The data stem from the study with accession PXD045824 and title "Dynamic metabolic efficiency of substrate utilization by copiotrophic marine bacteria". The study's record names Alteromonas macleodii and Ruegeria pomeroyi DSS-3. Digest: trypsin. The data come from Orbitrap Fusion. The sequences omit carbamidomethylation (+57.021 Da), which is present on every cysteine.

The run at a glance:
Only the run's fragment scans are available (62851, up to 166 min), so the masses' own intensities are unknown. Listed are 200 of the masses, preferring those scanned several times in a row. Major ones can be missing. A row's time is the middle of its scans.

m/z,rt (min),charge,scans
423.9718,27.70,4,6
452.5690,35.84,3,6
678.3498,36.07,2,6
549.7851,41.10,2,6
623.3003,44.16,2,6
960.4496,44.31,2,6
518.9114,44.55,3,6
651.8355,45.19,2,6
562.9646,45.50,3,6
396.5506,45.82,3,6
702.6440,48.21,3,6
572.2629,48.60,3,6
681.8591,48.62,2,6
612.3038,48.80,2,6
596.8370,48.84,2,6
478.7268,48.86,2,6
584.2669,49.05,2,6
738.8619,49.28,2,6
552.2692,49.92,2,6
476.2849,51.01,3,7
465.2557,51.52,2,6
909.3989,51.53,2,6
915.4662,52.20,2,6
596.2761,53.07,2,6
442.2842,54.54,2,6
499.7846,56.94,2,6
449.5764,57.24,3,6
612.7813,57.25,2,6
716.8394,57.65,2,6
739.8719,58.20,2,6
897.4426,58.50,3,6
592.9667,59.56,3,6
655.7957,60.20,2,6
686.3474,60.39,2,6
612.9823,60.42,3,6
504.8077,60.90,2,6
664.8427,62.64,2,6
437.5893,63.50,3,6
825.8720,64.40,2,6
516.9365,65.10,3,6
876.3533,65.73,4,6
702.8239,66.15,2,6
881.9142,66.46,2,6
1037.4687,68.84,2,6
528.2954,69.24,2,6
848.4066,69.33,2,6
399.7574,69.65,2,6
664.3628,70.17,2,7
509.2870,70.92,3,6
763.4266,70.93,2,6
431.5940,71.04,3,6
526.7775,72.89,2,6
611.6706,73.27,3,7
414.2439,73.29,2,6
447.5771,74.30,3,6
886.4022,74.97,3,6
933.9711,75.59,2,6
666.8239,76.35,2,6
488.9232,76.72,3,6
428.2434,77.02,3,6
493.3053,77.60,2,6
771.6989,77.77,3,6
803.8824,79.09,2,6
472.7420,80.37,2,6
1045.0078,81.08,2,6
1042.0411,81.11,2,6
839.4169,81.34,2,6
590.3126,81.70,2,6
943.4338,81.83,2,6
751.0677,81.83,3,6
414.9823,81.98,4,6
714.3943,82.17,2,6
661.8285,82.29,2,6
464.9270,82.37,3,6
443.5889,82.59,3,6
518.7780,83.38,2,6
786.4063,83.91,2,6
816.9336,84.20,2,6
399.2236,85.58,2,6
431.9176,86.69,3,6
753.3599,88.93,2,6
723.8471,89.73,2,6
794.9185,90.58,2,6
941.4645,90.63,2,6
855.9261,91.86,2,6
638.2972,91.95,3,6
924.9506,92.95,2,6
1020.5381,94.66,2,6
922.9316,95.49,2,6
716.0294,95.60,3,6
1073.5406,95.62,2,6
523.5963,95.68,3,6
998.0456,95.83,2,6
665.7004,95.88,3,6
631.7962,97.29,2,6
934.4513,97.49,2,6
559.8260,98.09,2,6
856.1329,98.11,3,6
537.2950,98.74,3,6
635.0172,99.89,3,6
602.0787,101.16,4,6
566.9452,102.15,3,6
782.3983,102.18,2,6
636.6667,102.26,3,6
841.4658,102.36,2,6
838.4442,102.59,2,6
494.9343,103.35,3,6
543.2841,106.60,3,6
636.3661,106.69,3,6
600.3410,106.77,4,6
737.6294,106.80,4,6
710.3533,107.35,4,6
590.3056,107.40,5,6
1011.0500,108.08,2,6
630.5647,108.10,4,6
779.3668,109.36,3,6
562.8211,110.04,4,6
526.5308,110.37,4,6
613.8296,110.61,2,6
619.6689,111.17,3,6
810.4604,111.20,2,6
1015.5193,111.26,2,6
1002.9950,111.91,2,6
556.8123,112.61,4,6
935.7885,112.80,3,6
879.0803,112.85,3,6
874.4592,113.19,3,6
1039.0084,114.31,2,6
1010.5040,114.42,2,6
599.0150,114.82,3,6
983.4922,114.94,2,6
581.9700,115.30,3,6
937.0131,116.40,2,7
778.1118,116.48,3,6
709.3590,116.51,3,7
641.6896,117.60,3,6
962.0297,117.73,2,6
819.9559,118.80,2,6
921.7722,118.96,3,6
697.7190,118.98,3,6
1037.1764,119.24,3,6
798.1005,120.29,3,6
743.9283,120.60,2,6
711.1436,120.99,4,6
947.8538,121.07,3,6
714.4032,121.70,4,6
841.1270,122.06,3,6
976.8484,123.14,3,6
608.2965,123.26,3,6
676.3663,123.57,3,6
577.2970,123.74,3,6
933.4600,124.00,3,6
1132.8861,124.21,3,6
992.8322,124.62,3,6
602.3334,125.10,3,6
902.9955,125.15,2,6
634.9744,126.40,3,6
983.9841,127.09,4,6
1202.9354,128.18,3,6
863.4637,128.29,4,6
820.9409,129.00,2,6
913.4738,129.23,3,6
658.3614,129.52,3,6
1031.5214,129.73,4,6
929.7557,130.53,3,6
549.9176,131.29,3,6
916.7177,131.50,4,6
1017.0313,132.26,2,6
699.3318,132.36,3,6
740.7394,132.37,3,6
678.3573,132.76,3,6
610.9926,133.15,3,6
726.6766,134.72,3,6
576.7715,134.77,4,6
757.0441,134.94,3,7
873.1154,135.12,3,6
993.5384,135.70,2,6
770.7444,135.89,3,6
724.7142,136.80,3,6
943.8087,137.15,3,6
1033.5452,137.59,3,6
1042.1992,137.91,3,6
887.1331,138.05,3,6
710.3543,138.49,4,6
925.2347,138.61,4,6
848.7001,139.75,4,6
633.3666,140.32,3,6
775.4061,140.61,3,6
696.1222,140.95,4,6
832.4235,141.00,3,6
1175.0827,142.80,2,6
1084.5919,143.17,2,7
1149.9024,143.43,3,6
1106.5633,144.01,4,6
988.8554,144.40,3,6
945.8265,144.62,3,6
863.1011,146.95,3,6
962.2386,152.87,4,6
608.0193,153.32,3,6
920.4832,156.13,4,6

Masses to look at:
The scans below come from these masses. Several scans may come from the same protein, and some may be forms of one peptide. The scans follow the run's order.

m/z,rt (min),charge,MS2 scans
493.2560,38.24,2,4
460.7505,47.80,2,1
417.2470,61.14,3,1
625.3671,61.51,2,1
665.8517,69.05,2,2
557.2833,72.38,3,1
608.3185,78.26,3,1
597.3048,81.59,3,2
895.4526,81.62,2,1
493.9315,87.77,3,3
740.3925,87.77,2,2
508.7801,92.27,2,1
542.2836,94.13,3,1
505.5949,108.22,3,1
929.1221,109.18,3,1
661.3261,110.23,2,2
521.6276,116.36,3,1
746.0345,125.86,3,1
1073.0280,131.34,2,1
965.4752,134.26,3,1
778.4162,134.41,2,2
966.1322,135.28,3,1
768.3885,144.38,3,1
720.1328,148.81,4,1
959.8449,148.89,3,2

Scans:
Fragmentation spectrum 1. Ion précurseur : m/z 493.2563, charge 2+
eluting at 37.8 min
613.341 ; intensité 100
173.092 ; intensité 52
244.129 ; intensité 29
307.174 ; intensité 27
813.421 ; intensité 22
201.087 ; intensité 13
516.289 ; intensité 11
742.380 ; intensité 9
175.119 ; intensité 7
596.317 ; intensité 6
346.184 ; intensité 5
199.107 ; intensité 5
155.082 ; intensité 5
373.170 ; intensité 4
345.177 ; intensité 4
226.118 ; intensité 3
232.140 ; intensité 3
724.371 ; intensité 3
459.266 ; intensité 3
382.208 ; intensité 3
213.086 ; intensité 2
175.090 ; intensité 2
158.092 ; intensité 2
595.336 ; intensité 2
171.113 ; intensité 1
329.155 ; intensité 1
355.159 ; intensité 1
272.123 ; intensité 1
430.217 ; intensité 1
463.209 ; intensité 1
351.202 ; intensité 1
Explained peaks: 155.08 b2-H2O, 158.09 y1-NH3, 171.11 int(GL), 173.09 b2, 175.12 y1, 201.09 int(AE), 226.12 b3-H2O, 232.14 y2, 244.13 b3, 272.12 int(AAE), 307.17 y6++, 329.16 y3-NH3, 345.18 a4, 346.18 y3, 355.16 b4-H2O, 373.17 b4, 382.21 int(PGLN), 459.27 y4, 516.29 y5, 596.32 y6-NH3, 613.34 y6, 724.37 y7-H2O, 742.38 y7, 813.42 y8
Peptide: TAAEPGLNGR
ID confidence: confident

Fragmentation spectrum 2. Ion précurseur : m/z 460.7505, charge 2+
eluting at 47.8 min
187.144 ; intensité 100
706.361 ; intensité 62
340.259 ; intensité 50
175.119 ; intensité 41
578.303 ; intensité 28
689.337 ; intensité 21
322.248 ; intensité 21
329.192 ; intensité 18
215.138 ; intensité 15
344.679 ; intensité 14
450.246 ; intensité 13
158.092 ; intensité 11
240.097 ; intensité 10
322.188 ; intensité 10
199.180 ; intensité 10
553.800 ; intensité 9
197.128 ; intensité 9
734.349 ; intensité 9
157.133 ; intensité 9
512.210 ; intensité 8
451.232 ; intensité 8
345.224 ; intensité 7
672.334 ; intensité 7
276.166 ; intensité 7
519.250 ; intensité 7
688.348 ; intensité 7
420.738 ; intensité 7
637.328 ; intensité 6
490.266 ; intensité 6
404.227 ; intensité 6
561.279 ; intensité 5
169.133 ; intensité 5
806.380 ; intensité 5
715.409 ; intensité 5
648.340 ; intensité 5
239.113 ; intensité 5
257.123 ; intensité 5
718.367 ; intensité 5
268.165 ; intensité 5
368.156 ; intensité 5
Explained peaks: 158.09 y1-NH3, 175.12 y1, 187.14 a2, 197.13 b2-H2O, 215.14 b2, 257.12 int(QQ), 322.19 y2, 450.25 y3, 561.28 y4-NH3, 578.30 y4, 689.34 y5-NH3, 706.36 y5
Peptide: TLQQQFR
ID confidence: confident

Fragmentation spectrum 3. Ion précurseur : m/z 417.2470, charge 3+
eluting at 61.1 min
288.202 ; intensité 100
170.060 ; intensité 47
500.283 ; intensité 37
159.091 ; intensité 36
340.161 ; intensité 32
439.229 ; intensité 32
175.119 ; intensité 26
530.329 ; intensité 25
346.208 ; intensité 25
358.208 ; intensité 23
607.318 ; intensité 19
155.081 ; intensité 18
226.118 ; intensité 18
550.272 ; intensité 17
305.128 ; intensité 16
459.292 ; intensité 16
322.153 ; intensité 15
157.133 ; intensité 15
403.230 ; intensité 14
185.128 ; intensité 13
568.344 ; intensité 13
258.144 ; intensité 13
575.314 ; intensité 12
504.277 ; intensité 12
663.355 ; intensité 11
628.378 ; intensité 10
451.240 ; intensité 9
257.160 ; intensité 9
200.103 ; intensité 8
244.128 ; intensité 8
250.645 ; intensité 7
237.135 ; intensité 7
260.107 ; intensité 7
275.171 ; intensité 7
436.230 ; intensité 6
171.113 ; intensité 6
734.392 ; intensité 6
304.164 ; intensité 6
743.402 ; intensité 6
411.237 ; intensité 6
Explained peaks: 257.16 y2-H2O, 258.14 y2-NH3, 275.17 y2, 304.16 b6++, 322.15 b3-H2O, 340.16 b3, 346.21 y3, 411.24 a4, 439.23 b4, 459.29 y4, 530.33 y5, 607.32 b6
Peptide: TTHVPAIALAQK
ID confidence: confident
Looks chimeric with: WYGTDKPDLR/3 at m/z 417.54, with 175.12 y1, 288.20 y2, 403.23 y3, 500.28 y4, 628.38 y5, 743.40 y6

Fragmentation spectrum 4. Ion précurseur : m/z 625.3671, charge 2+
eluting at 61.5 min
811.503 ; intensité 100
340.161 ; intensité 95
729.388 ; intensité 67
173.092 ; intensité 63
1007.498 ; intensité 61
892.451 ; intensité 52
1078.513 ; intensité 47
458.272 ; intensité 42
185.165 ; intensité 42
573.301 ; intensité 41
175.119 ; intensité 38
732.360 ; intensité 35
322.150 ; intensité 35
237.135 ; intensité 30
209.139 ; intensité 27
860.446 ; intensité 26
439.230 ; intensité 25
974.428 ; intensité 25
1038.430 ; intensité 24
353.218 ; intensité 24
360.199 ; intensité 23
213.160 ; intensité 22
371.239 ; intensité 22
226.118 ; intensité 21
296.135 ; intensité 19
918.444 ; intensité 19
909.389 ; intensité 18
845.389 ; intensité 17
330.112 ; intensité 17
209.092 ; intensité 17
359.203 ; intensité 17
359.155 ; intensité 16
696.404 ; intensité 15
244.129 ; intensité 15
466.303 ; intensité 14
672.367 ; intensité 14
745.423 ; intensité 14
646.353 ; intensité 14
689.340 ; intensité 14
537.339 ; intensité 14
Explained peaks: 322.15 b3-H2O, 340.16 b3, 353.22 int(PAIA), 439.23 b4, 466.30 int(PAIAL), 537.34 int(PAIALA), 811.50 y8
Peptide: TTHVPAIALAQK
ID confidence: tentative
Looks chimeric with: TAADYGVDVSPR/2 at m/z 625.80, with 173.09 b2, 175.12 y1, 244.13 b3, 359.16 b4, 359.20 y3, 458.27 y4, 573.30 y5, 672.37 y6, 729.39 y7, 892.45 y8, 1078.51 y10

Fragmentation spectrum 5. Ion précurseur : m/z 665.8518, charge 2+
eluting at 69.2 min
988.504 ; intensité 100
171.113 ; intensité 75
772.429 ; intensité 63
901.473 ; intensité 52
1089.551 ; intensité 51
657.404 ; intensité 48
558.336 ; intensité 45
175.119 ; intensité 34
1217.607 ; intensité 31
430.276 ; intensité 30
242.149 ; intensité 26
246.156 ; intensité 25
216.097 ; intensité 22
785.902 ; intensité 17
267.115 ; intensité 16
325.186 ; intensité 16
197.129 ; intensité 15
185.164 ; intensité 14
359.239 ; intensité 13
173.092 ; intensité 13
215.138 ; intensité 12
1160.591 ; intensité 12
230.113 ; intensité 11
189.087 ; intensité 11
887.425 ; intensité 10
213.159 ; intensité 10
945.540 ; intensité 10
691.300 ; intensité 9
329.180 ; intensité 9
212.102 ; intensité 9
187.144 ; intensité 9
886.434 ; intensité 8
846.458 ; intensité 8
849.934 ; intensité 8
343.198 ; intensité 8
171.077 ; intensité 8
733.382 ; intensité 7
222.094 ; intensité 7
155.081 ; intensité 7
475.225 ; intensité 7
Explained peaks: 155.08 int(AT-H2O), 171.08 int(TS-H2O), 171.11 b2, 173.09 int(AT), 175.12 y1, 189.09 int(TS), 212.10 int(GAT-H2O), 230.11 int(GAT), 242.15 b3, 246.16 y2, 325.19 b4-H2O, 343.20 b4, 359.24 y3, 430.28 y4, 558.34 y5, 657.40 y6, 772.43 y7, 901.47 y8, 988.50 y9, 1089.55 y10, 1160.59 y11, 1217.61 y12
Peptide: LGATSEDVQALAR
ID confidence: confident

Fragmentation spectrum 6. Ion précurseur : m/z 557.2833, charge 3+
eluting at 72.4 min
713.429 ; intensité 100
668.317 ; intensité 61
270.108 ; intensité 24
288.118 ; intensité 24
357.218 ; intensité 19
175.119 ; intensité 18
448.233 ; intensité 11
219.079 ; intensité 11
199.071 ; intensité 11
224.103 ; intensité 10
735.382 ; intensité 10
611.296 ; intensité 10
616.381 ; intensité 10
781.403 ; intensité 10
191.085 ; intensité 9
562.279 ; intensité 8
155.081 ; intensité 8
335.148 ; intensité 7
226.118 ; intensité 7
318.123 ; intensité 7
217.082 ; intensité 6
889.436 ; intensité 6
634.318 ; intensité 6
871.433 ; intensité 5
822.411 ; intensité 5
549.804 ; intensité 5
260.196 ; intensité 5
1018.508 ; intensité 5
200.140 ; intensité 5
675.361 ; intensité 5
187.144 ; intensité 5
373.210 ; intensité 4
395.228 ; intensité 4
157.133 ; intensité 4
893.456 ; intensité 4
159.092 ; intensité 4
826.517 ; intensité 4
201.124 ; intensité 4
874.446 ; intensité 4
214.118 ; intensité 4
Explained peaks: 175.12 y1, 200.14 b2, 318.12 y2-NH3, 335.15 y2, 448.23 y3, 611.30 y4, 634.32 b6, 668.32 y5, 781.40 y6, 871.43 b9-H2O, 889.44 b9, 1018.51 y9-H2O
Peptide: AKFASEPGTIGYICR
ID confidence: confident
Looks chimeric with: ESALPGAVLTR/2 at m/z 557.32, with 217.08 b2, 288.12 b3, 616.38 y6, 713.43 y7, 826.52 y8

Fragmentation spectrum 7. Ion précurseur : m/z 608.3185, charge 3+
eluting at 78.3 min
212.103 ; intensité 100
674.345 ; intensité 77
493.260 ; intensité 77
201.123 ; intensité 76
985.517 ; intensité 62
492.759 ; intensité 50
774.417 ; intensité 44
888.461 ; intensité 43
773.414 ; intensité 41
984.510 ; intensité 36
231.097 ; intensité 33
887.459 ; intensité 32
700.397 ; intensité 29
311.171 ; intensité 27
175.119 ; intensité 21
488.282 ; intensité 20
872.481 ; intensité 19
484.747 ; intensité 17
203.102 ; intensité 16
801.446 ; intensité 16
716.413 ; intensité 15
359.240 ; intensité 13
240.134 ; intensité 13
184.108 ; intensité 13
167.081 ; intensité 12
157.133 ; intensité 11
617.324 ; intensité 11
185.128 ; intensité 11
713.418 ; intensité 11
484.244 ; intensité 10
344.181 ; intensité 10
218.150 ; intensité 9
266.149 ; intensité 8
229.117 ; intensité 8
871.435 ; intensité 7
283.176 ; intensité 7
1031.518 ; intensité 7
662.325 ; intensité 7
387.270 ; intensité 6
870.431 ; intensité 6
Explained peaks: 201.12 y2-NH3, 218.15 y2, 240.13 b2-H2O, 617.32 y12-NH3++, 713.42 y7
Peptide: EKWEALTDHPLVGEAK
ID confidence: tentative
Other contenders: YEVSTLLENGNVVQTR at M+1 - doubtful
The fragments do not clearly separate these candidates.
Looks chimeric with: DIPNVGEEALR/2 at m/z 606.81, with 175.12 y1, 229.12 b2, 359.24 y3, 488.28 y4, 674.35 y6, 773.41 y7, 887.46 y8, 984.51 y9

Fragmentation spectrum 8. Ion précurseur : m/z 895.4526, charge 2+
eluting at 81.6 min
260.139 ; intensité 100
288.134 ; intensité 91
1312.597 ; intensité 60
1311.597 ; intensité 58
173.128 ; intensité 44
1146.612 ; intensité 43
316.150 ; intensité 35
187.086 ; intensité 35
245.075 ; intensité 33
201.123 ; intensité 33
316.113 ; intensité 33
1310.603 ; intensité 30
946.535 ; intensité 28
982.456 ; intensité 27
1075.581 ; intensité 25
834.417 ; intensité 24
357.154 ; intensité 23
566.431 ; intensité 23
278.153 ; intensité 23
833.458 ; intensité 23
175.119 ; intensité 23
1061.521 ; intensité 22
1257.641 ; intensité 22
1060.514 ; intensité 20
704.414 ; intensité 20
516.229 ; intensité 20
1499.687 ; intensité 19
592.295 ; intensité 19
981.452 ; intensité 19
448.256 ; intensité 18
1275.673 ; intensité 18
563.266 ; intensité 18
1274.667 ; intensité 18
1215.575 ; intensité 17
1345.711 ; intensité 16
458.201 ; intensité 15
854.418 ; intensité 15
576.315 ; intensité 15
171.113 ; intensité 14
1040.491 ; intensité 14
Explained peaks: 173.13 a2, 201.12 b2, 278.15 y2, 316.11 int(DEA), 316.15 b3, 448.26 y4, 516.23 b5, 576.32 y5, 704.41 y6, 833.46 y7, 946.54 y8, 1075.58 y9, 1146.61 y10, 1257.64 y11-NH3, 1274.67 y11, 1275.67 y11 13C, 1345.71 y12
Peptide: SLDEAQAEIEKQGLMK
ID confidence: confident

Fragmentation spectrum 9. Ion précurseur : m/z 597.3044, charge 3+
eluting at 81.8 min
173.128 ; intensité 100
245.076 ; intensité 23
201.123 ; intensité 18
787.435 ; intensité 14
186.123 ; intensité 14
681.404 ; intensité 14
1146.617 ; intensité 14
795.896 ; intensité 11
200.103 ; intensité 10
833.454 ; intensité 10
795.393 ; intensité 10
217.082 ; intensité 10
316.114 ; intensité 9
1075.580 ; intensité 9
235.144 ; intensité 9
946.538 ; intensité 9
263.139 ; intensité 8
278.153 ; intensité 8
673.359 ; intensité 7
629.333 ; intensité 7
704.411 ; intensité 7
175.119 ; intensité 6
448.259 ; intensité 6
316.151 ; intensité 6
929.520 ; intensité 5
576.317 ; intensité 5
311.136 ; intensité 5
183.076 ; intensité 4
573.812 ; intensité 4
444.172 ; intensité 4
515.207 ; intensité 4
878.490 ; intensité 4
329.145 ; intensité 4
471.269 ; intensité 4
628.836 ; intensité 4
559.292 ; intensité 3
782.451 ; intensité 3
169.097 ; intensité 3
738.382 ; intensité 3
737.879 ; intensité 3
Same neutral mass as scan 8, in a different charge state and at about the same time. The peaks in common include that scan's y2, y4, y5, y6, y7, y8, y9 and y10.
Explained peaks: 173.13 a2, 200.10 int(AQ), 201.12 b2, 217.08 int(DE-CO), 245.08 int(DE), 278.15 y2, 311.14 int(EAQ-H2O), 316.11 int(DEA), 316.15 b3, 329.15 int(EAQ), 444.17 int(DEAQ), 448.26 y4, 559.29 y5-NH3, 573.81 y10++, 576.32 y5, 628.84 y11-H2O++, 629.33 y11-NH3++, 673.36 y12++, 704.41 y6, 737.88 y13++, 738.38 y13++ 13C, 795.39 y14++, 795.90 y14++ 13C, 833.45 y7, 946.54 y8, 1075.58 y9, 1146.62 y10
Peptide: SLDEAQAEIEKQGLMK
ID confidence: confident

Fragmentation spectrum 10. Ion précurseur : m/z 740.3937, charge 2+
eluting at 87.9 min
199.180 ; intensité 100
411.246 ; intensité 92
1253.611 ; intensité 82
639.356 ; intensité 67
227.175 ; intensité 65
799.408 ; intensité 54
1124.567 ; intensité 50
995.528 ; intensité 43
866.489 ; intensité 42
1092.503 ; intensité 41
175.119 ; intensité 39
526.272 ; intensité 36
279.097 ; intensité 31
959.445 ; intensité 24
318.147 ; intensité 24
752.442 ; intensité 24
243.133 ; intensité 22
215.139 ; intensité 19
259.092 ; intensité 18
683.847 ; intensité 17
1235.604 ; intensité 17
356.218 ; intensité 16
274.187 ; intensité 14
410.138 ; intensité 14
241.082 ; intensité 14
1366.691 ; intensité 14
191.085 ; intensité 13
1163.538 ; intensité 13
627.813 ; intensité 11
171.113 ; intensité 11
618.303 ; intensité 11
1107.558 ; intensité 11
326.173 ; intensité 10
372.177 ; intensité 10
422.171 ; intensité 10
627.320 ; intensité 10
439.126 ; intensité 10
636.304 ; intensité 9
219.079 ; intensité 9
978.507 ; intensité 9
Explained peaks: 175.12 y1, 199.18 a2, 215.14 int(LE-CO), 227.18 b2, 241.08 int(EE-H2O), 243.13 int(LE), 259.09 int(EE), 274.19 y2, 356.22 b3, 372.18 int(LEE), 411.25 y3, 526.27 y4, 618.30 y10-H2O++, 639.36 y5, 683.85 y11++, 752.44 y6, 866.49 y7, 978.51 y8-NH3, 995.53 y8, 1124.57 y9, 1235.60 y10-H2O, 1253.61 y10, 1366.69 y11
Peptide: ILEEENILDHVR
ID confidence: tentative
Other contenders: ILEEENIIDHVR - tentative
These differ only by I and L, which have the same mass.

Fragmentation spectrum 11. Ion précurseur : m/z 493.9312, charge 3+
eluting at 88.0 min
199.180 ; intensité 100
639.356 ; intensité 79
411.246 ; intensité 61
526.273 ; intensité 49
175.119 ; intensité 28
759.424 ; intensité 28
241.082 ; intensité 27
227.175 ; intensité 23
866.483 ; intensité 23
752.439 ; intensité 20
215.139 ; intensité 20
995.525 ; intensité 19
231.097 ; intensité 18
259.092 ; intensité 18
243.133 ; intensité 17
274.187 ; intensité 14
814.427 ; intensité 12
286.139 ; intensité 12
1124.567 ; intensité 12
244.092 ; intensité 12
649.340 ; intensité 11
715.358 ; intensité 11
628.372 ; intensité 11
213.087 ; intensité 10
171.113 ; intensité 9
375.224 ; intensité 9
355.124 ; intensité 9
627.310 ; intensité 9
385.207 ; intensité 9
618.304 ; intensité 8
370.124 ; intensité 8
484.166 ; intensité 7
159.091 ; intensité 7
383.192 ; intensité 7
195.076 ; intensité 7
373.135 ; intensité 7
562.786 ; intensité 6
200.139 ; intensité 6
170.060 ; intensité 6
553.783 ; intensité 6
Explained peaks: 175.12 y1, 199.18 a2, 215.14 int(LE-CO), 227.18 b2, 231.10 int(EE-CO), 241.08 int(EE-H2O), 243.13 int(LE), 244.09 int(EN), 259.09 int(EE), 274.19 y2, 355.12 int(EEN-H2O), 373.14 int(EEN), 411.25 y3, 526.27 y4, 553.78 y9-H2O++, 562.79 y9++, 618.30 y10-H2O++, 627.31 y10++, 639.36 y5, 752.44 y6, 866.48 y7, 995.53 y8, 1124.57 y9
Peptide: ILEEENILDHVR
ID confidence: tentative
Other contenders: ILEEENIIDHVR - tentative
These differ only by I and L, which have the same mass.

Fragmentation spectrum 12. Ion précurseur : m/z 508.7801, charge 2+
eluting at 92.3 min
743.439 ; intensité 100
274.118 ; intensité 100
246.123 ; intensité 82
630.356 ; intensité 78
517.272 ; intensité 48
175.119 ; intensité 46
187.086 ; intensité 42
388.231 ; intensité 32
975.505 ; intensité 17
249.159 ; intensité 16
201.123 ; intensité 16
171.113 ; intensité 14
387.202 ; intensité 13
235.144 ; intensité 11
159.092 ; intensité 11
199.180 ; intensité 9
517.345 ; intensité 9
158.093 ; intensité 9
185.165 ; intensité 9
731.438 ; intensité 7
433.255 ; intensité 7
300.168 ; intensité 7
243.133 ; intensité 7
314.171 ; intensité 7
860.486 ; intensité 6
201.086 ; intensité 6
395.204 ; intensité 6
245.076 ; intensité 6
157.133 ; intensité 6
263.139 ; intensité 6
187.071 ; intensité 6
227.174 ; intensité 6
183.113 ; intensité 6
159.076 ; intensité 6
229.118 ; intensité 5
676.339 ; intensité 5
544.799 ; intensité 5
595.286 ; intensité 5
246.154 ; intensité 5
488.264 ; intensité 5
Explained peaks: 158.09 y1-NH3, 159.09 immonium W, 175.12 y1, 199.18 int(LL-CO), 201.09 int(EA), 227.17 int(LL), 243.13 int(LE), 246.12 a2, 246.15 y2, 274.12 b2, 300.17 y3-NH3, 314.17 int(LEA), 387.20 b3, 388.23 y4, 517.27 y5, 630.36 y6, 743.44 y7
Peptide: SWLLEAAAR
ID confidence: confident
Looks chimeric with: GIVYIDEVDKITR/3 at m/z 507.62, with 171.11 b2, 517.35 y4, 731.44 y6, 860.49 y7, 975.51 y8

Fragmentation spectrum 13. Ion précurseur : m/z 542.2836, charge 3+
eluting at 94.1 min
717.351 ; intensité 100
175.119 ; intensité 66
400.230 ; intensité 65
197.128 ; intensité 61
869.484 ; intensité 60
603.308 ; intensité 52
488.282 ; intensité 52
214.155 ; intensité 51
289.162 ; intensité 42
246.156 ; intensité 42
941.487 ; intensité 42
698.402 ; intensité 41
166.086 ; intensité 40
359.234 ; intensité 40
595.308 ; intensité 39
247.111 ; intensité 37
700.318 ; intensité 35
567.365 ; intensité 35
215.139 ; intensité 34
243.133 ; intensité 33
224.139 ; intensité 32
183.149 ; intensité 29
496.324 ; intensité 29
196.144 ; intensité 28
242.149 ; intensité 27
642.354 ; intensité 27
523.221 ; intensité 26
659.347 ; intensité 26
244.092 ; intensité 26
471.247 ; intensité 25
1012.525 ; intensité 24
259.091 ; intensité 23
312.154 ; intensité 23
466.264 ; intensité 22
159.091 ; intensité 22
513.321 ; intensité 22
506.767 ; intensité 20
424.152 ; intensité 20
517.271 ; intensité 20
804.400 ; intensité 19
Explained peaks: 214.16 a2, 224.14 b2-H2O, 242.15 b2, 244.09 int(GGE), 466.26 b4-H2O, 471.25 y9++, 496.32 y4, 506.77 y10++, 567.37 y5, 595.31 b5-H2O, 698.40 y6, 941.49 y9, 1012.53 y10
Peptide: QLIEEAGGEMAHLVK
ID confidence: fairly confident

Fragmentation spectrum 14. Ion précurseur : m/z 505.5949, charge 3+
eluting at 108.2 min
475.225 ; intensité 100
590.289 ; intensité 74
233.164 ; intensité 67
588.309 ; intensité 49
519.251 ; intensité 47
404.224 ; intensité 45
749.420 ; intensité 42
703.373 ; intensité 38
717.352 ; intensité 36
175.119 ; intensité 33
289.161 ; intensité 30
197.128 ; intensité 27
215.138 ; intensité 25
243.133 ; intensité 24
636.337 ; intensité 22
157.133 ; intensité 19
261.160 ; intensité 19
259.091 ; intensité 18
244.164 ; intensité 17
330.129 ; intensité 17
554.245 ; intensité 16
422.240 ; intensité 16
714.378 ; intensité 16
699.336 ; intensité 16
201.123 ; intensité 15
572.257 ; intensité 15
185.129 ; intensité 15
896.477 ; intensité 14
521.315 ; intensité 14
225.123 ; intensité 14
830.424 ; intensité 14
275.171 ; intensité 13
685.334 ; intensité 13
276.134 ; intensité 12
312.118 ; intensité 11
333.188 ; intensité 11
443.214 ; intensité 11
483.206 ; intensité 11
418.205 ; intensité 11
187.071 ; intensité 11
Explained peaks: 175.12 y1, 215.14 a2, 225.12 b2-H2O, 243.13 b2, 289.16 y2, 312.12 int(EEA-H2O), 330.13 int(EEA), 418.21 y3, 443.21 int(LEEA), 475.23 y4, 483.21 b4-H2O, 554.25 b5-H2O, 572.26 b5, 588.31 y5, 685.33 b6, 699.34 y6-H2O, 717.35 y6
Peptide: ELEEAILELGENR
ID confidence: confident
Looks chimeric with: SSNVAALAVLADATGR/3 at m/z 505.95, with 333.19 y3, 404.22 y4, 519.25 y5, 590.29 y6, 703.37 y7, 714.38 b8

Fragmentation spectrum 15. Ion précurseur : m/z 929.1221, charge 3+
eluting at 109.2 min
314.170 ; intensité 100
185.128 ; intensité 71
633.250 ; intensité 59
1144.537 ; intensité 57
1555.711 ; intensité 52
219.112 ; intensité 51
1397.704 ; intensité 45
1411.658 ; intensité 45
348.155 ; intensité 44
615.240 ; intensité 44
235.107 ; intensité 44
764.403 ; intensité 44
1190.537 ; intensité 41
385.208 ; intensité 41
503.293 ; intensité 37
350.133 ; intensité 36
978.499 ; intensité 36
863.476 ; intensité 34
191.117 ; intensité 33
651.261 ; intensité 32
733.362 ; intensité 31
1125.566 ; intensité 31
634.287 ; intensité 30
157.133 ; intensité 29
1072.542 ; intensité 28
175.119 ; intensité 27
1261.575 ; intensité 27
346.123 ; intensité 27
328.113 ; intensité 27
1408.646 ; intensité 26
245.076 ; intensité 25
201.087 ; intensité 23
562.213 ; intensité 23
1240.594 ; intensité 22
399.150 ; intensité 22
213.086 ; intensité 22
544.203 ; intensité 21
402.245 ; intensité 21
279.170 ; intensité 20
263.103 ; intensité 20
Explained peaks: 157.13 a2, 175.12 y1, 185.13 b2, 314.17 b3, 385.21 int(AELA), 402.25 y3, 503.29 y4, 1144.54 y22++, 1190.54 y12, 1261.58 y13, 1408.65 y14, 1555.71 y15
Peptide: LAELAPGDLNHVFFAGGGSEANDTNIR
ID confidence: fairly confident
Looks chimeric with: DFGGAGNDFDVNTFNLR/2 at m/z 929.92, with 263.10 b2, 764.40 y6, 863.48 y7, 978.50 y8, 1125.57 y9, 1240.59 y10, 1411.66 y12

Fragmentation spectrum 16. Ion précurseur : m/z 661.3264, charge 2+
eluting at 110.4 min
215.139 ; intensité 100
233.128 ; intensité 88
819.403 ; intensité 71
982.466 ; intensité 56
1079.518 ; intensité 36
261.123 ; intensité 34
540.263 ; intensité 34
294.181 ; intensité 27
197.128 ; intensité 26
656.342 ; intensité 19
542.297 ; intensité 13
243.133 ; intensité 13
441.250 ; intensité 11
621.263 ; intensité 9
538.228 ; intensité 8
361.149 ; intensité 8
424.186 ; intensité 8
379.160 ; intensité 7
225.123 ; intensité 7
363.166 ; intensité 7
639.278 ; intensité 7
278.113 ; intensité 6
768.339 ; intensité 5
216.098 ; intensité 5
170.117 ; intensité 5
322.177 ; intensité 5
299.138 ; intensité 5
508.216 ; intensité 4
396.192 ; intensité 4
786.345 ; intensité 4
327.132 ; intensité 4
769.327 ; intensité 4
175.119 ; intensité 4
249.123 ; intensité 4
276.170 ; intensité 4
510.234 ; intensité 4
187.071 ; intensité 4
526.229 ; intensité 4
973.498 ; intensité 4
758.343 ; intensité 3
Explained peaks: 215.14 a2, 216.10 int(NT), 225.12 b2-H2O, 233.13 int(PY-CO), 243.13 b2, 249.12 int(TF), 261.12 int(PY), 276.17 y2-H2O, 278.11 int(YN), 294.18 y2, 299.14 int(YY-CO), 322.18 b3-H2O, 327.13 int(YY), 361.15 int(YNT-H2O), 363.17 int(NTF), 379.16 int(YNT), 396.19 int(TFF), 424.19 int(PYY), 441.25 y3, 510.23 int(NTFF), 526.23 int(YNTF), 538.23 int(PYYN), 540.26 y8++, 542.30 y4, 639.28 int(PYYNT), 656.34 y5, 786.35 int(PYYNTF), 819.40 y6, 982.47 y7, 1079.52 y8
Peptide: ELPYYNTFFK
ID confidence: confident

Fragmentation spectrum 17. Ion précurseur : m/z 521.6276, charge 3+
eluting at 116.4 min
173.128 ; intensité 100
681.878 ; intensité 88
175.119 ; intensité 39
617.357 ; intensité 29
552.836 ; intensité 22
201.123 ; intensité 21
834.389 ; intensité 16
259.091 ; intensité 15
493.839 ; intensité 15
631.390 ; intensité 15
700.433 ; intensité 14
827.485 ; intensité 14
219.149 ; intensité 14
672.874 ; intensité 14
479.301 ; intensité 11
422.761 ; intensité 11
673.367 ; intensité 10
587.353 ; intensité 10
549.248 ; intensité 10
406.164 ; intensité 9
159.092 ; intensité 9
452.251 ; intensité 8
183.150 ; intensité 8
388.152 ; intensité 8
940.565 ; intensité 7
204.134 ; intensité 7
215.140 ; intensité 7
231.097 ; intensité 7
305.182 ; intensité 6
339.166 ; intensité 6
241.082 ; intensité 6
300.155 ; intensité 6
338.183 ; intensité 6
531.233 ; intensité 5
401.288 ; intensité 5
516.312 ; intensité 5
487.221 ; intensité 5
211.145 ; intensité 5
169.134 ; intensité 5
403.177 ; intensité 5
Explained peaks: 173.13 a2, 175.12 y1, 183.15 int(PL-CO), 201.12 b2, 211.15 int(PL), 231.10 int(EE-CO), 241.08 int(EE-H2O), 259.09 int(EE), 422.76 y7++, 479.30 y8++, 552.84 y9++, 617.36 y10++, 631.39 y5, 672.87 y11-H2O++, 673.37 y11-NH3++, 681.88 y11++, 827.49 y7-NH3, 940.57 y8-NH3
Peptide: SLEEFLGRPLFVR
ID confidence: confident
Looks chimeric with: ENLQVNPALADLLR/3 at m/z 522.63, with 401.29 y3, 516.31 y4, 587.35 y5, 700.43 y6

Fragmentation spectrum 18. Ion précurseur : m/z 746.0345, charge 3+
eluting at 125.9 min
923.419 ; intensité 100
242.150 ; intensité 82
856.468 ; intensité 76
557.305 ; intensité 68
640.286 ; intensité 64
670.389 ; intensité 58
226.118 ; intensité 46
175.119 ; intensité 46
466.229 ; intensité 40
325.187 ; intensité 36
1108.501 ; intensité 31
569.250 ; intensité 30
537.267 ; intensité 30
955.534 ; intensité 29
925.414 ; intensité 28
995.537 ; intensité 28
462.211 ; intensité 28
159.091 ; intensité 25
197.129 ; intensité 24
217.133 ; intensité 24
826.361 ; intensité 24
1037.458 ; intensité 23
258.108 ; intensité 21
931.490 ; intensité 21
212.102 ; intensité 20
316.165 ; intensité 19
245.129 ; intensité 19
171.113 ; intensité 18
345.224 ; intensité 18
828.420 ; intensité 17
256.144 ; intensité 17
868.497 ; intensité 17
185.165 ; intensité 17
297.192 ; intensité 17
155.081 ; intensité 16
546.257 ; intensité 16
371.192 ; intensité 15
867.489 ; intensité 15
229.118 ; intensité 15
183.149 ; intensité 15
Explained peaks: 159.09 immonium W, 175.12 y1, 242.15 b3, 316.17 int(PFA), 462.21 y7++, 546.26 int(PFATE), 569.25 y4, 640.29 y5, 826.36 y6, 923.42 y7, 1037.46 y8, 1108.50 y9
Peptide: GALVEPFATEIANPWAYCAR
ID confidence: fairly confident

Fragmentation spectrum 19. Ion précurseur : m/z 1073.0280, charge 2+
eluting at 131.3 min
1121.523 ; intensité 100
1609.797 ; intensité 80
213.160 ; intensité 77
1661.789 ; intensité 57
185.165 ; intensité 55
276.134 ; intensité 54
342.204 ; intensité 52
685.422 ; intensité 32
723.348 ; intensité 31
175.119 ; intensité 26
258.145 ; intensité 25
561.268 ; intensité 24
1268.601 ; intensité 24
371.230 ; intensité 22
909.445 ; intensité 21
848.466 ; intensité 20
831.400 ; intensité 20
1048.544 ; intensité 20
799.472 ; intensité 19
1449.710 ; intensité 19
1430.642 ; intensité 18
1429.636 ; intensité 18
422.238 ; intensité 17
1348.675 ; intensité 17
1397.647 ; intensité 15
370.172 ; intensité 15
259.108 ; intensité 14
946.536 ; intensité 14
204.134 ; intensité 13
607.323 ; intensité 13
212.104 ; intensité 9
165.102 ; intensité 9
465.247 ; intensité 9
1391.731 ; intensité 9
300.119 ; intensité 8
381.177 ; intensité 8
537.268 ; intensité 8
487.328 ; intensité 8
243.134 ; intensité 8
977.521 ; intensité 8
Explained peaks: 175.12 y1, 212.10 int(GGP), 258.15 b3, 276.13 int(AGF), 381.18 int(PAPD), 465.25 b6-H2O, 607.32 y5, 831.40 y16++, 848.47 y8, 977.52 y9, 1048.54 y10, 1348.68 y13, 1449.71 y14, 1661.79 y16
Peptide: LSGGPAPDTGGWAEGLAGFLDR at M+1
ID confidence: fairly confident

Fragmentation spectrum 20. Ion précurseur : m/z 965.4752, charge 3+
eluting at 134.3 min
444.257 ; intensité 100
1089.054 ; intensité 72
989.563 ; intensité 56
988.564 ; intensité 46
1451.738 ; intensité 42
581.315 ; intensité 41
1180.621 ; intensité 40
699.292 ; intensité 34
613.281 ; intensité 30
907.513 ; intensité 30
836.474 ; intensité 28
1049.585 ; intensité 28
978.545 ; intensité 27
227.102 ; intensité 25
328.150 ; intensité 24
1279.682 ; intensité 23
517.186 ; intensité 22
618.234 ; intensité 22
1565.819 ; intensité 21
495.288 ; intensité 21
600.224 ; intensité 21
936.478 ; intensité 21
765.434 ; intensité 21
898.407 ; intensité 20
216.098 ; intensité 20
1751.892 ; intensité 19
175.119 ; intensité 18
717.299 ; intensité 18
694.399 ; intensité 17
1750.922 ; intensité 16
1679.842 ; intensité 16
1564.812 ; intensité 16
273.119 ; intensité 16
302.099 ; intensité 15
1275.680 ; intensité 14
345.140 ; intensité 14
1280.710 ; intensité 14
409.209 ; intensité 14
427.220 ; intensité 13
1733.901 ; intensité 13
Explained peaks: 175.12 y1, 216.10 b3, 227.10 int(PE), 302.10 int(EGD), 328.15 int(PET), 345.14 b4, 427.22 int(TVPE), 444.26 y4, 517.19 b6, 581.32 y5, 600.22 b7-H2O, 613.28 int(PETVAD), 618.23 b7, 694.40 y6, 699.29 b8-H2O, 717.30 b8, 765.43 y7, 836.47 y8, 907.51 y9, 978.55 y10, 1049.59 y11, 1089.05 y22++, 1180.62 y12, 1279.68 y13, 1451.74 y15, 1564.81 y16, 1565.82 y16 13C, 1679.84 y17
Peptide: SGAEGDTVPETVADLGDVMAAAAALHPATR at M+1
ID confidence: confident

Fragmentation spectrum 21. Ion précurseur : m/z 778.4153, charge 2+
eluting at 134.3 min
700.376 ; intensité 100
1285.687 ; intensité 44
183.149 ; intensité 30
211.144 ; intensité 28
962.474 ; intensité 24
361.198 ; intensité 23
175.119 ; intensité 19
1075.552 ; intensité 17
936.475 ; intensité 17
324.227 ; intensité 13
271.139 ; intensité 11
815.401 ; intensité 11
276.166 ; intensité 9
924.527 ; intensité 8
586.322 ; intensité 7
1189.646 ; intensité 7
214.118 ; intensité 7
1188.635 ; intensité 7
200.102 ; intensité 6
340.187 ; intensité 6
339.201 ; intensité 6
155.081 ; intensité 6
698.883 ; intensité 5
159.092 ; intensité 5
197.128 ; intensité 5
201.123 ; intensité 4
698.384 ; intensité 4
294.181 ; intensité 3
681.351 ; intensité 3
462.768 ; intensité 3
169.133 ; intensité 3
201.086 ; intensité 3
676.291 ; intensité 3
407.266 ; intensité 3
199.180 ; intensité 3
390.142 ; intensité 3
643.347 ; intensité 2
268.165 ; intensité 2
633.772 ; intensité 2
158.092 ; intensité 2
Explained peaks: 158.09 y1-NH3, 159.09 immonium W, 175.12 y1, 183.15 int(PL-CO), 200.10 int(AQ), 211.14 int(PL), 271.14 b3, 324.23 int(PLL), 339.20 int(QPL), 340.19 int(PLE), 361.20 y2, 586.32 int(PLLFD), 643.35 y10++, 700.38 y5, 815.40 y6, 936.48 b9-NH3, 962.47 y7, 1075.55 y8, 1188.64 y9, 1189.65 y9 13C, 1285.69 y10
Peptide: AAQPLLFDPLEWR
ID confidence: confident

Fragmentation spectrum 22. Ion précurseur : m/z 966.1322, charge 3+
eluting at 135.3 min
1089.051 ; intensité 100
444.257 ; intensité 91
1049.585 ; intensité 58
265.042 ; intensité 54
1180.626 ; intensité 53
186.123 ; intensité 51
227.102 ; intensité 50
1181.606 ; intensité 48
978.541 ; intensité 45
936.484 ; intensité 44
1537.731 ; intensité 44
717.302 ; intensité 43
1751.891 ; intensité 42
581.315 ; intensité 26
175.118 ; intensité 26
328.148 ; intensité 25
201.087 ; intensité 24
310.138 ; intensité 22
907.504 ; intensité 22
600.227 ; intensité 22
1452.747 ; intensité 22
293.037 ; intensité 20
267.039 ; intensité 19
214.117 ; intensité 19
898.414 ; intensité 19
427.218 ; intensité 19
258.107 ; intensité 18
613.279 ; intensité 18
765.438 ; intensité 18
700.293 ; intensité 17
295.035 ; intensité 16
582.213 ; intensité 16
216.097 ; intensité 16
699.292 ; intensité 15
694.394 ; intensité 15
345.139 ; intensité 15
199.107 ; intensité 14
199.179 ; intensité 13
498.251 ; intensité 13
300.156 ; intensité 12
Explained peaks: 175.12 y1, 199.11 int(PE-CO), 201.09 int(AE), 214.12 y4-NH3++, 216.10 b3, 227.10 int(PE), 258.11 int(GAE), 300.16 int(ADL), 310.14 int(PET-H2O), 328.15 int(PET), 345.14 b4, 427.22 int(TVPE), 444.26 y4, 498.25 int(PETVA), 581.32 y5, 600.23 b7-H2O, 613.28 int(PETVAD), 694.39 y6, 699.29 b8-H2O, 700.29 b8-H2O 13C, 717.30 b8, 765.44 y7, 907.50 y9, 978.54 y10, 1049.59 y11, 1089.05 y22++, 1180.63 y12
Peptide: SGAEGDTVPETVADLGDVMAAAAALHPATR at M+3
ID confidence: fairly confident

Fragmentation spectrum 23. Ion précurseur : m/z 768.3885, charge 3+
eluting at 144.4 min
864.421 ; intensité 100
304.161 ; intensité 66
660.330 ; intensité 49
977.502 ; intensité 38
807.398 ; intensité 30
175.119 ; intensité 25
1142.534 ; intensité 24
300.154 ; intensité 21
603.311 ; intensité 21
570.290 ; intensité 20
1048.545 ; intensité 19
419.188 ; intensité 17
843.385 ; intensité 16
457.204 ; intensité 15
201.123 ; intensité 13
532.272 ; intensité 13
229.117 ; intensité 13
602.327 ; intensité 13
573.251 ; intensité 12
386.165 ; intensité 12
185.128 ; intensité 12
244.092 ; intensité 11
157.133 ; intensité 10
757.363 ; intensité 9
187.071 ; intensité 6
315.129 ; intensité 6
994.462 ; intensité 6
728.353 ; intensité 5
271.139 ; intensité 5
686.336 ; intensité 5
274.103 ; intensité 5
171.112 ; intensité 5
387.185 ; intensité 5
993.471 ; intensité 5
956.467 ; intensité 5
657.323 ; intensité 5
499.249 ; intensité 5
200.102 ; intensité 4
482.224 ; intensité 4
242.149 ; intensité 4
Explained peaks: 157.13 int(AL-CO), 171.11 int(LG), 175.12 y1, 185.13 int(AL), 187.07 int(DA), 200.10 int(AQ), 201.12 int(LS), 229.12 int(DL), 242.15 int(ALG), 244.09 int(QD), 271.14 b3, 274.10 int(SAD), 300.15 int(DAL), 304.16 y2, 315.13 int(AQD), 386.17 b4, 387.19 int(DALS), 419.19 y3, 457.20 b5, 532.27 y4, 570.29 b6, 603.31 y5, 657.32 b7, 660.33 y6, 728.35 b8, 807.40 y7, 843.39 b9, 864.42 y8, 956.47 b10, 977.50 y9, 1048.55 y10, 1142.53 b12
Peptide: AAQDALSADLADLALGFGALDER
ID confidence: confident

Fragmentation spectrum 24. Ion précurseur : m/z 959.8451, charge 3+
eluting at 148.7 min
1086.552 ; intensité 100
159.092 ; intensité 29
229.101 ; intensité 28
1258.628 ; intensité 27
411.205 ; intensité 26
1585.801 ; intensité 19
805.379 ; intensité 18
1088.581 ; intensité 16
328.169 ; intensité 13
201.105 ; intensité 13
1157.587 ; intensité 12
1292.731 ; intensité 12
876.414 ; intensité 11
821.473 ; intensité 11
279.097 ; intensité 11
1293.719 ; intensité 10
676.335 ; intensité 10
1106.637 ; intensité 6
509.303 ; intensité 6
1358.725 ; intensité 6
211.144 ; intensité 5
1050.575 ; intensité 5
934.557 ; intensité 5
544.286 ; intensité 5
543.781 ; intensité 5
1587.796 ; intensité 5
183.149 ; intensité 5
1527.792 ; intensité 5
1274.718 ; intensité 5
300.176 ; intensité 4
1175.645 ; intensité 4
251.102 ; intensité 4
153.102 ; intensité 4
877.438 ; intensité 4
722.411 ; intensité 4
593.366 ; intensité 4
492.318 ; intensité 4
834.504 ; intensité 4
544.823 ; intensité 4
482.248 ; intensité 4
Explained peaks: 159.09 immonium W, 183.15 int(PL-CO), 201.11 int(PM-CO), 211.14 int(PL), 229.10 int(PM), 328.17 int(PMV), 492.32 int(PPALI), 543.78 y11++, 544.29 y11++ 13C, 593.37 b6, 676.34 y7, 722.41 b7, 805.38 y8, 821.47 b8, 876.41 y9, 877.44 y17-H2O++, 934.56 b9, 1086.55 y11, 1106.64 b11, 1157.59 y12, 1258.63 y13, 1274.72 b12-H2O, 1292.73 b12, 1585.80 y16
Peptide: TPPALIEVLTAWPMVTAPLAEAQSGASR
ID confidence: fairly confident

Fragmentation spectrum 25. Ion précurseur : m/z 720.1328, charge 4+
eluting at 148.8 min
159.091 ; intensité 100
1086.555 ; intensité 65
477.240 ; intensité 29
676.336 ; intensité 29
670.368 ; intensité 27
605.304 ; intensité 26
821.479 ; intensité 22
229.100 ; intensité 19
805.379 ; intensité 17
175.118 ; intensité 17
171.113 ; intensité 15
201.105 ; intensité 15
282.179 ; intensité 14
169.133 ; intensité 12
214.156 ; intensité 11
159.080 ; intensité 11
The same neutral mass as scan 24, at another charge and at about the same time. Shared peaks include scan 24's b8, y7, y8 and y11.
Explained peaks: 159.09 immonium W, 171.11 a2, 175.12 y1, 201.11 int(PM-CO), 229.10 int(PM), 282.18 int(PAL), 477.24 y5, 605.30 y6, 676.34 y7, 805.38 y8, 821.48 b8, 1086.56 y11
Peptide: TPPALIEVLTAWPMVTAPLAEAQSGASR
ID confidence: fairly confident

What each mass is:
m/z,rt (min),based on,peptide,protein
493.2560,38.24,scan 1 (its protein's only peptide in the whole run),TAAEPGLNGR,"Oxidoreductase, GMC family (Q5LUT2) (rests on one peptide)"
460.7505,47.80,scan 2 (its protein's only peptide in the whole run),TLQQQFR,"Transcriptional regulator, AraC family (Q5LTI0) (rests on one peptide)"
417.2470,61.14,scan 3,TTHVPAIALAQK,"Aminotransferase, class III (Q5LMU1)"
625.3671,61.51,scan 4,TTHVPAIALAQK (uncertain),"Aminotransferase, class III (Q5LMU1), if the peptide is right"
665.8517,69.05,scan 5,LGATSEDVQALAR,HTH DNA binding domain-containing protein (Q5LKT9)
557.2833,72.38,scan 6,AKFASEPGTIGYICR,"Aminotransferase, class III (Q5LMU1)"
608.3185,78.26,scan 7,EKWEALTDHPLVGEAK (uncertain),"Aminotransferase, class III (Q5LMU1), if the peptide is right"
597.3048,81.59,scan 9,SLDEAQAEIEKQGLMK,"Aminotransferase, class III (Q5LMU1)"
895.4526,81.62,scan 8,SLDEAQAEIEKQGLMK,"Aminotransferase, class III (Q5LMU1)"
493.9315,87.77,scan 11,ILEEENILDHVR (I or L uncertain),"Aminotransferase, class III (Q5LMU1)"
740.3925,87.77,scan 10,ILEEENILDHVR (I or L uncertain),"Aminotransferase, class III (Q5LMU1)"
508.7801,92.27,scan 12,SWLLEAAAR,"Transcriptional regulator, LysR family (Q5LWZ8)"
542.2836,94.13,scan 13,QLIEEAGGEMAHLVK,Endoribonuclease L-PSP family protein (Q5LM83)
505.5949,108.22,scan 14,ELEEAILELGENR,"Aminotransferase, class III (Q5LMU1)"
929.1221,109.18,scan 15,LAELAPGDLNHVFFAGGGSEANDTNIR,"Aminotransferase, class III (Q5LMU1)"
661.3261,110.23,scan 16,ELPYYNTFFK,"Aminotransferase, class III (Q5LMU1)"
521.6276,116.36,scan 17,SLEEFLGRPLFVR,"Transcriptional regulator, LysR family (Q5LWZ8)"
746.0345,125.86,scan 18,GALVEPFATEIANPWAYCAR,"Transcriptional regulator, LysR family (Q5LWZ8)"
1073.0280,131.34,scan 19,LSGGPAPDTGGWAEGLAGFLDR at M+1,HTH DNA binding domain-containing protein (Q5LKT9)
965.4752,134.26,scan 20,SGAEGDTVPETVADLGDVMAAAAALHPATR at M+1,HTH DNA binding domain-containing protein (Q5LKT9)
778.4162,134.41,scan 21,AAQPLLFDPLEWR,HTH DNA binding domain-containing protein (Q5LKT9)
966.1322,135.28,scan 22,SGAEGDTVPETVADLGDVMAAAAALHPATR at M+3,HTH DNA binding domain-containing protein (Q5LKT9)
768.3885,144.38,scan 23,AAQDALSADLADLALGFGALDER,HTH DNA binding domain-containing protein (Q5LKT9)
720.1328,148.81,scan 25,TPPALIEVLTAWPMVTAPLAEAQSGASR,HTH DNA binding domain-containing protein (Q5LKT9)
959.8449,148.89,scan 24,TPPALIEVLTAWPMVTAPLAEAQSGASR,HTH DNA binding domain-containing protein (Q5LKT9)

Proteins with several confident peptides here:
- Scans 3, 6, 8, 9, 10, 11, 14, 15 and 16: 7 peptides of Aminotransferase, class III (SPO3471, Q5LMU1). These scans cover residues 84-132, 209-221, 339-350, 392-406 and 446-461 of its 464 residues. Scans 4 and 7 may belong here too.
- Scans 5, 19, 20, 21, 22, 23, 24 and 25: 6 peptides of HTH DNA binding domain-containing protein (SPOA0290, Q5LKT9). These scans cover residues 50-85, 126-138, 146-197 and 296-323 of its 355 residues.
- Scans 12, 17 and 18: 3 peptides of Transcriptional regulator, LysR family (SPO0206, Q5LWZ8). These scans cover residues 42-54, 250-269 and 284-292 of its 297 residues.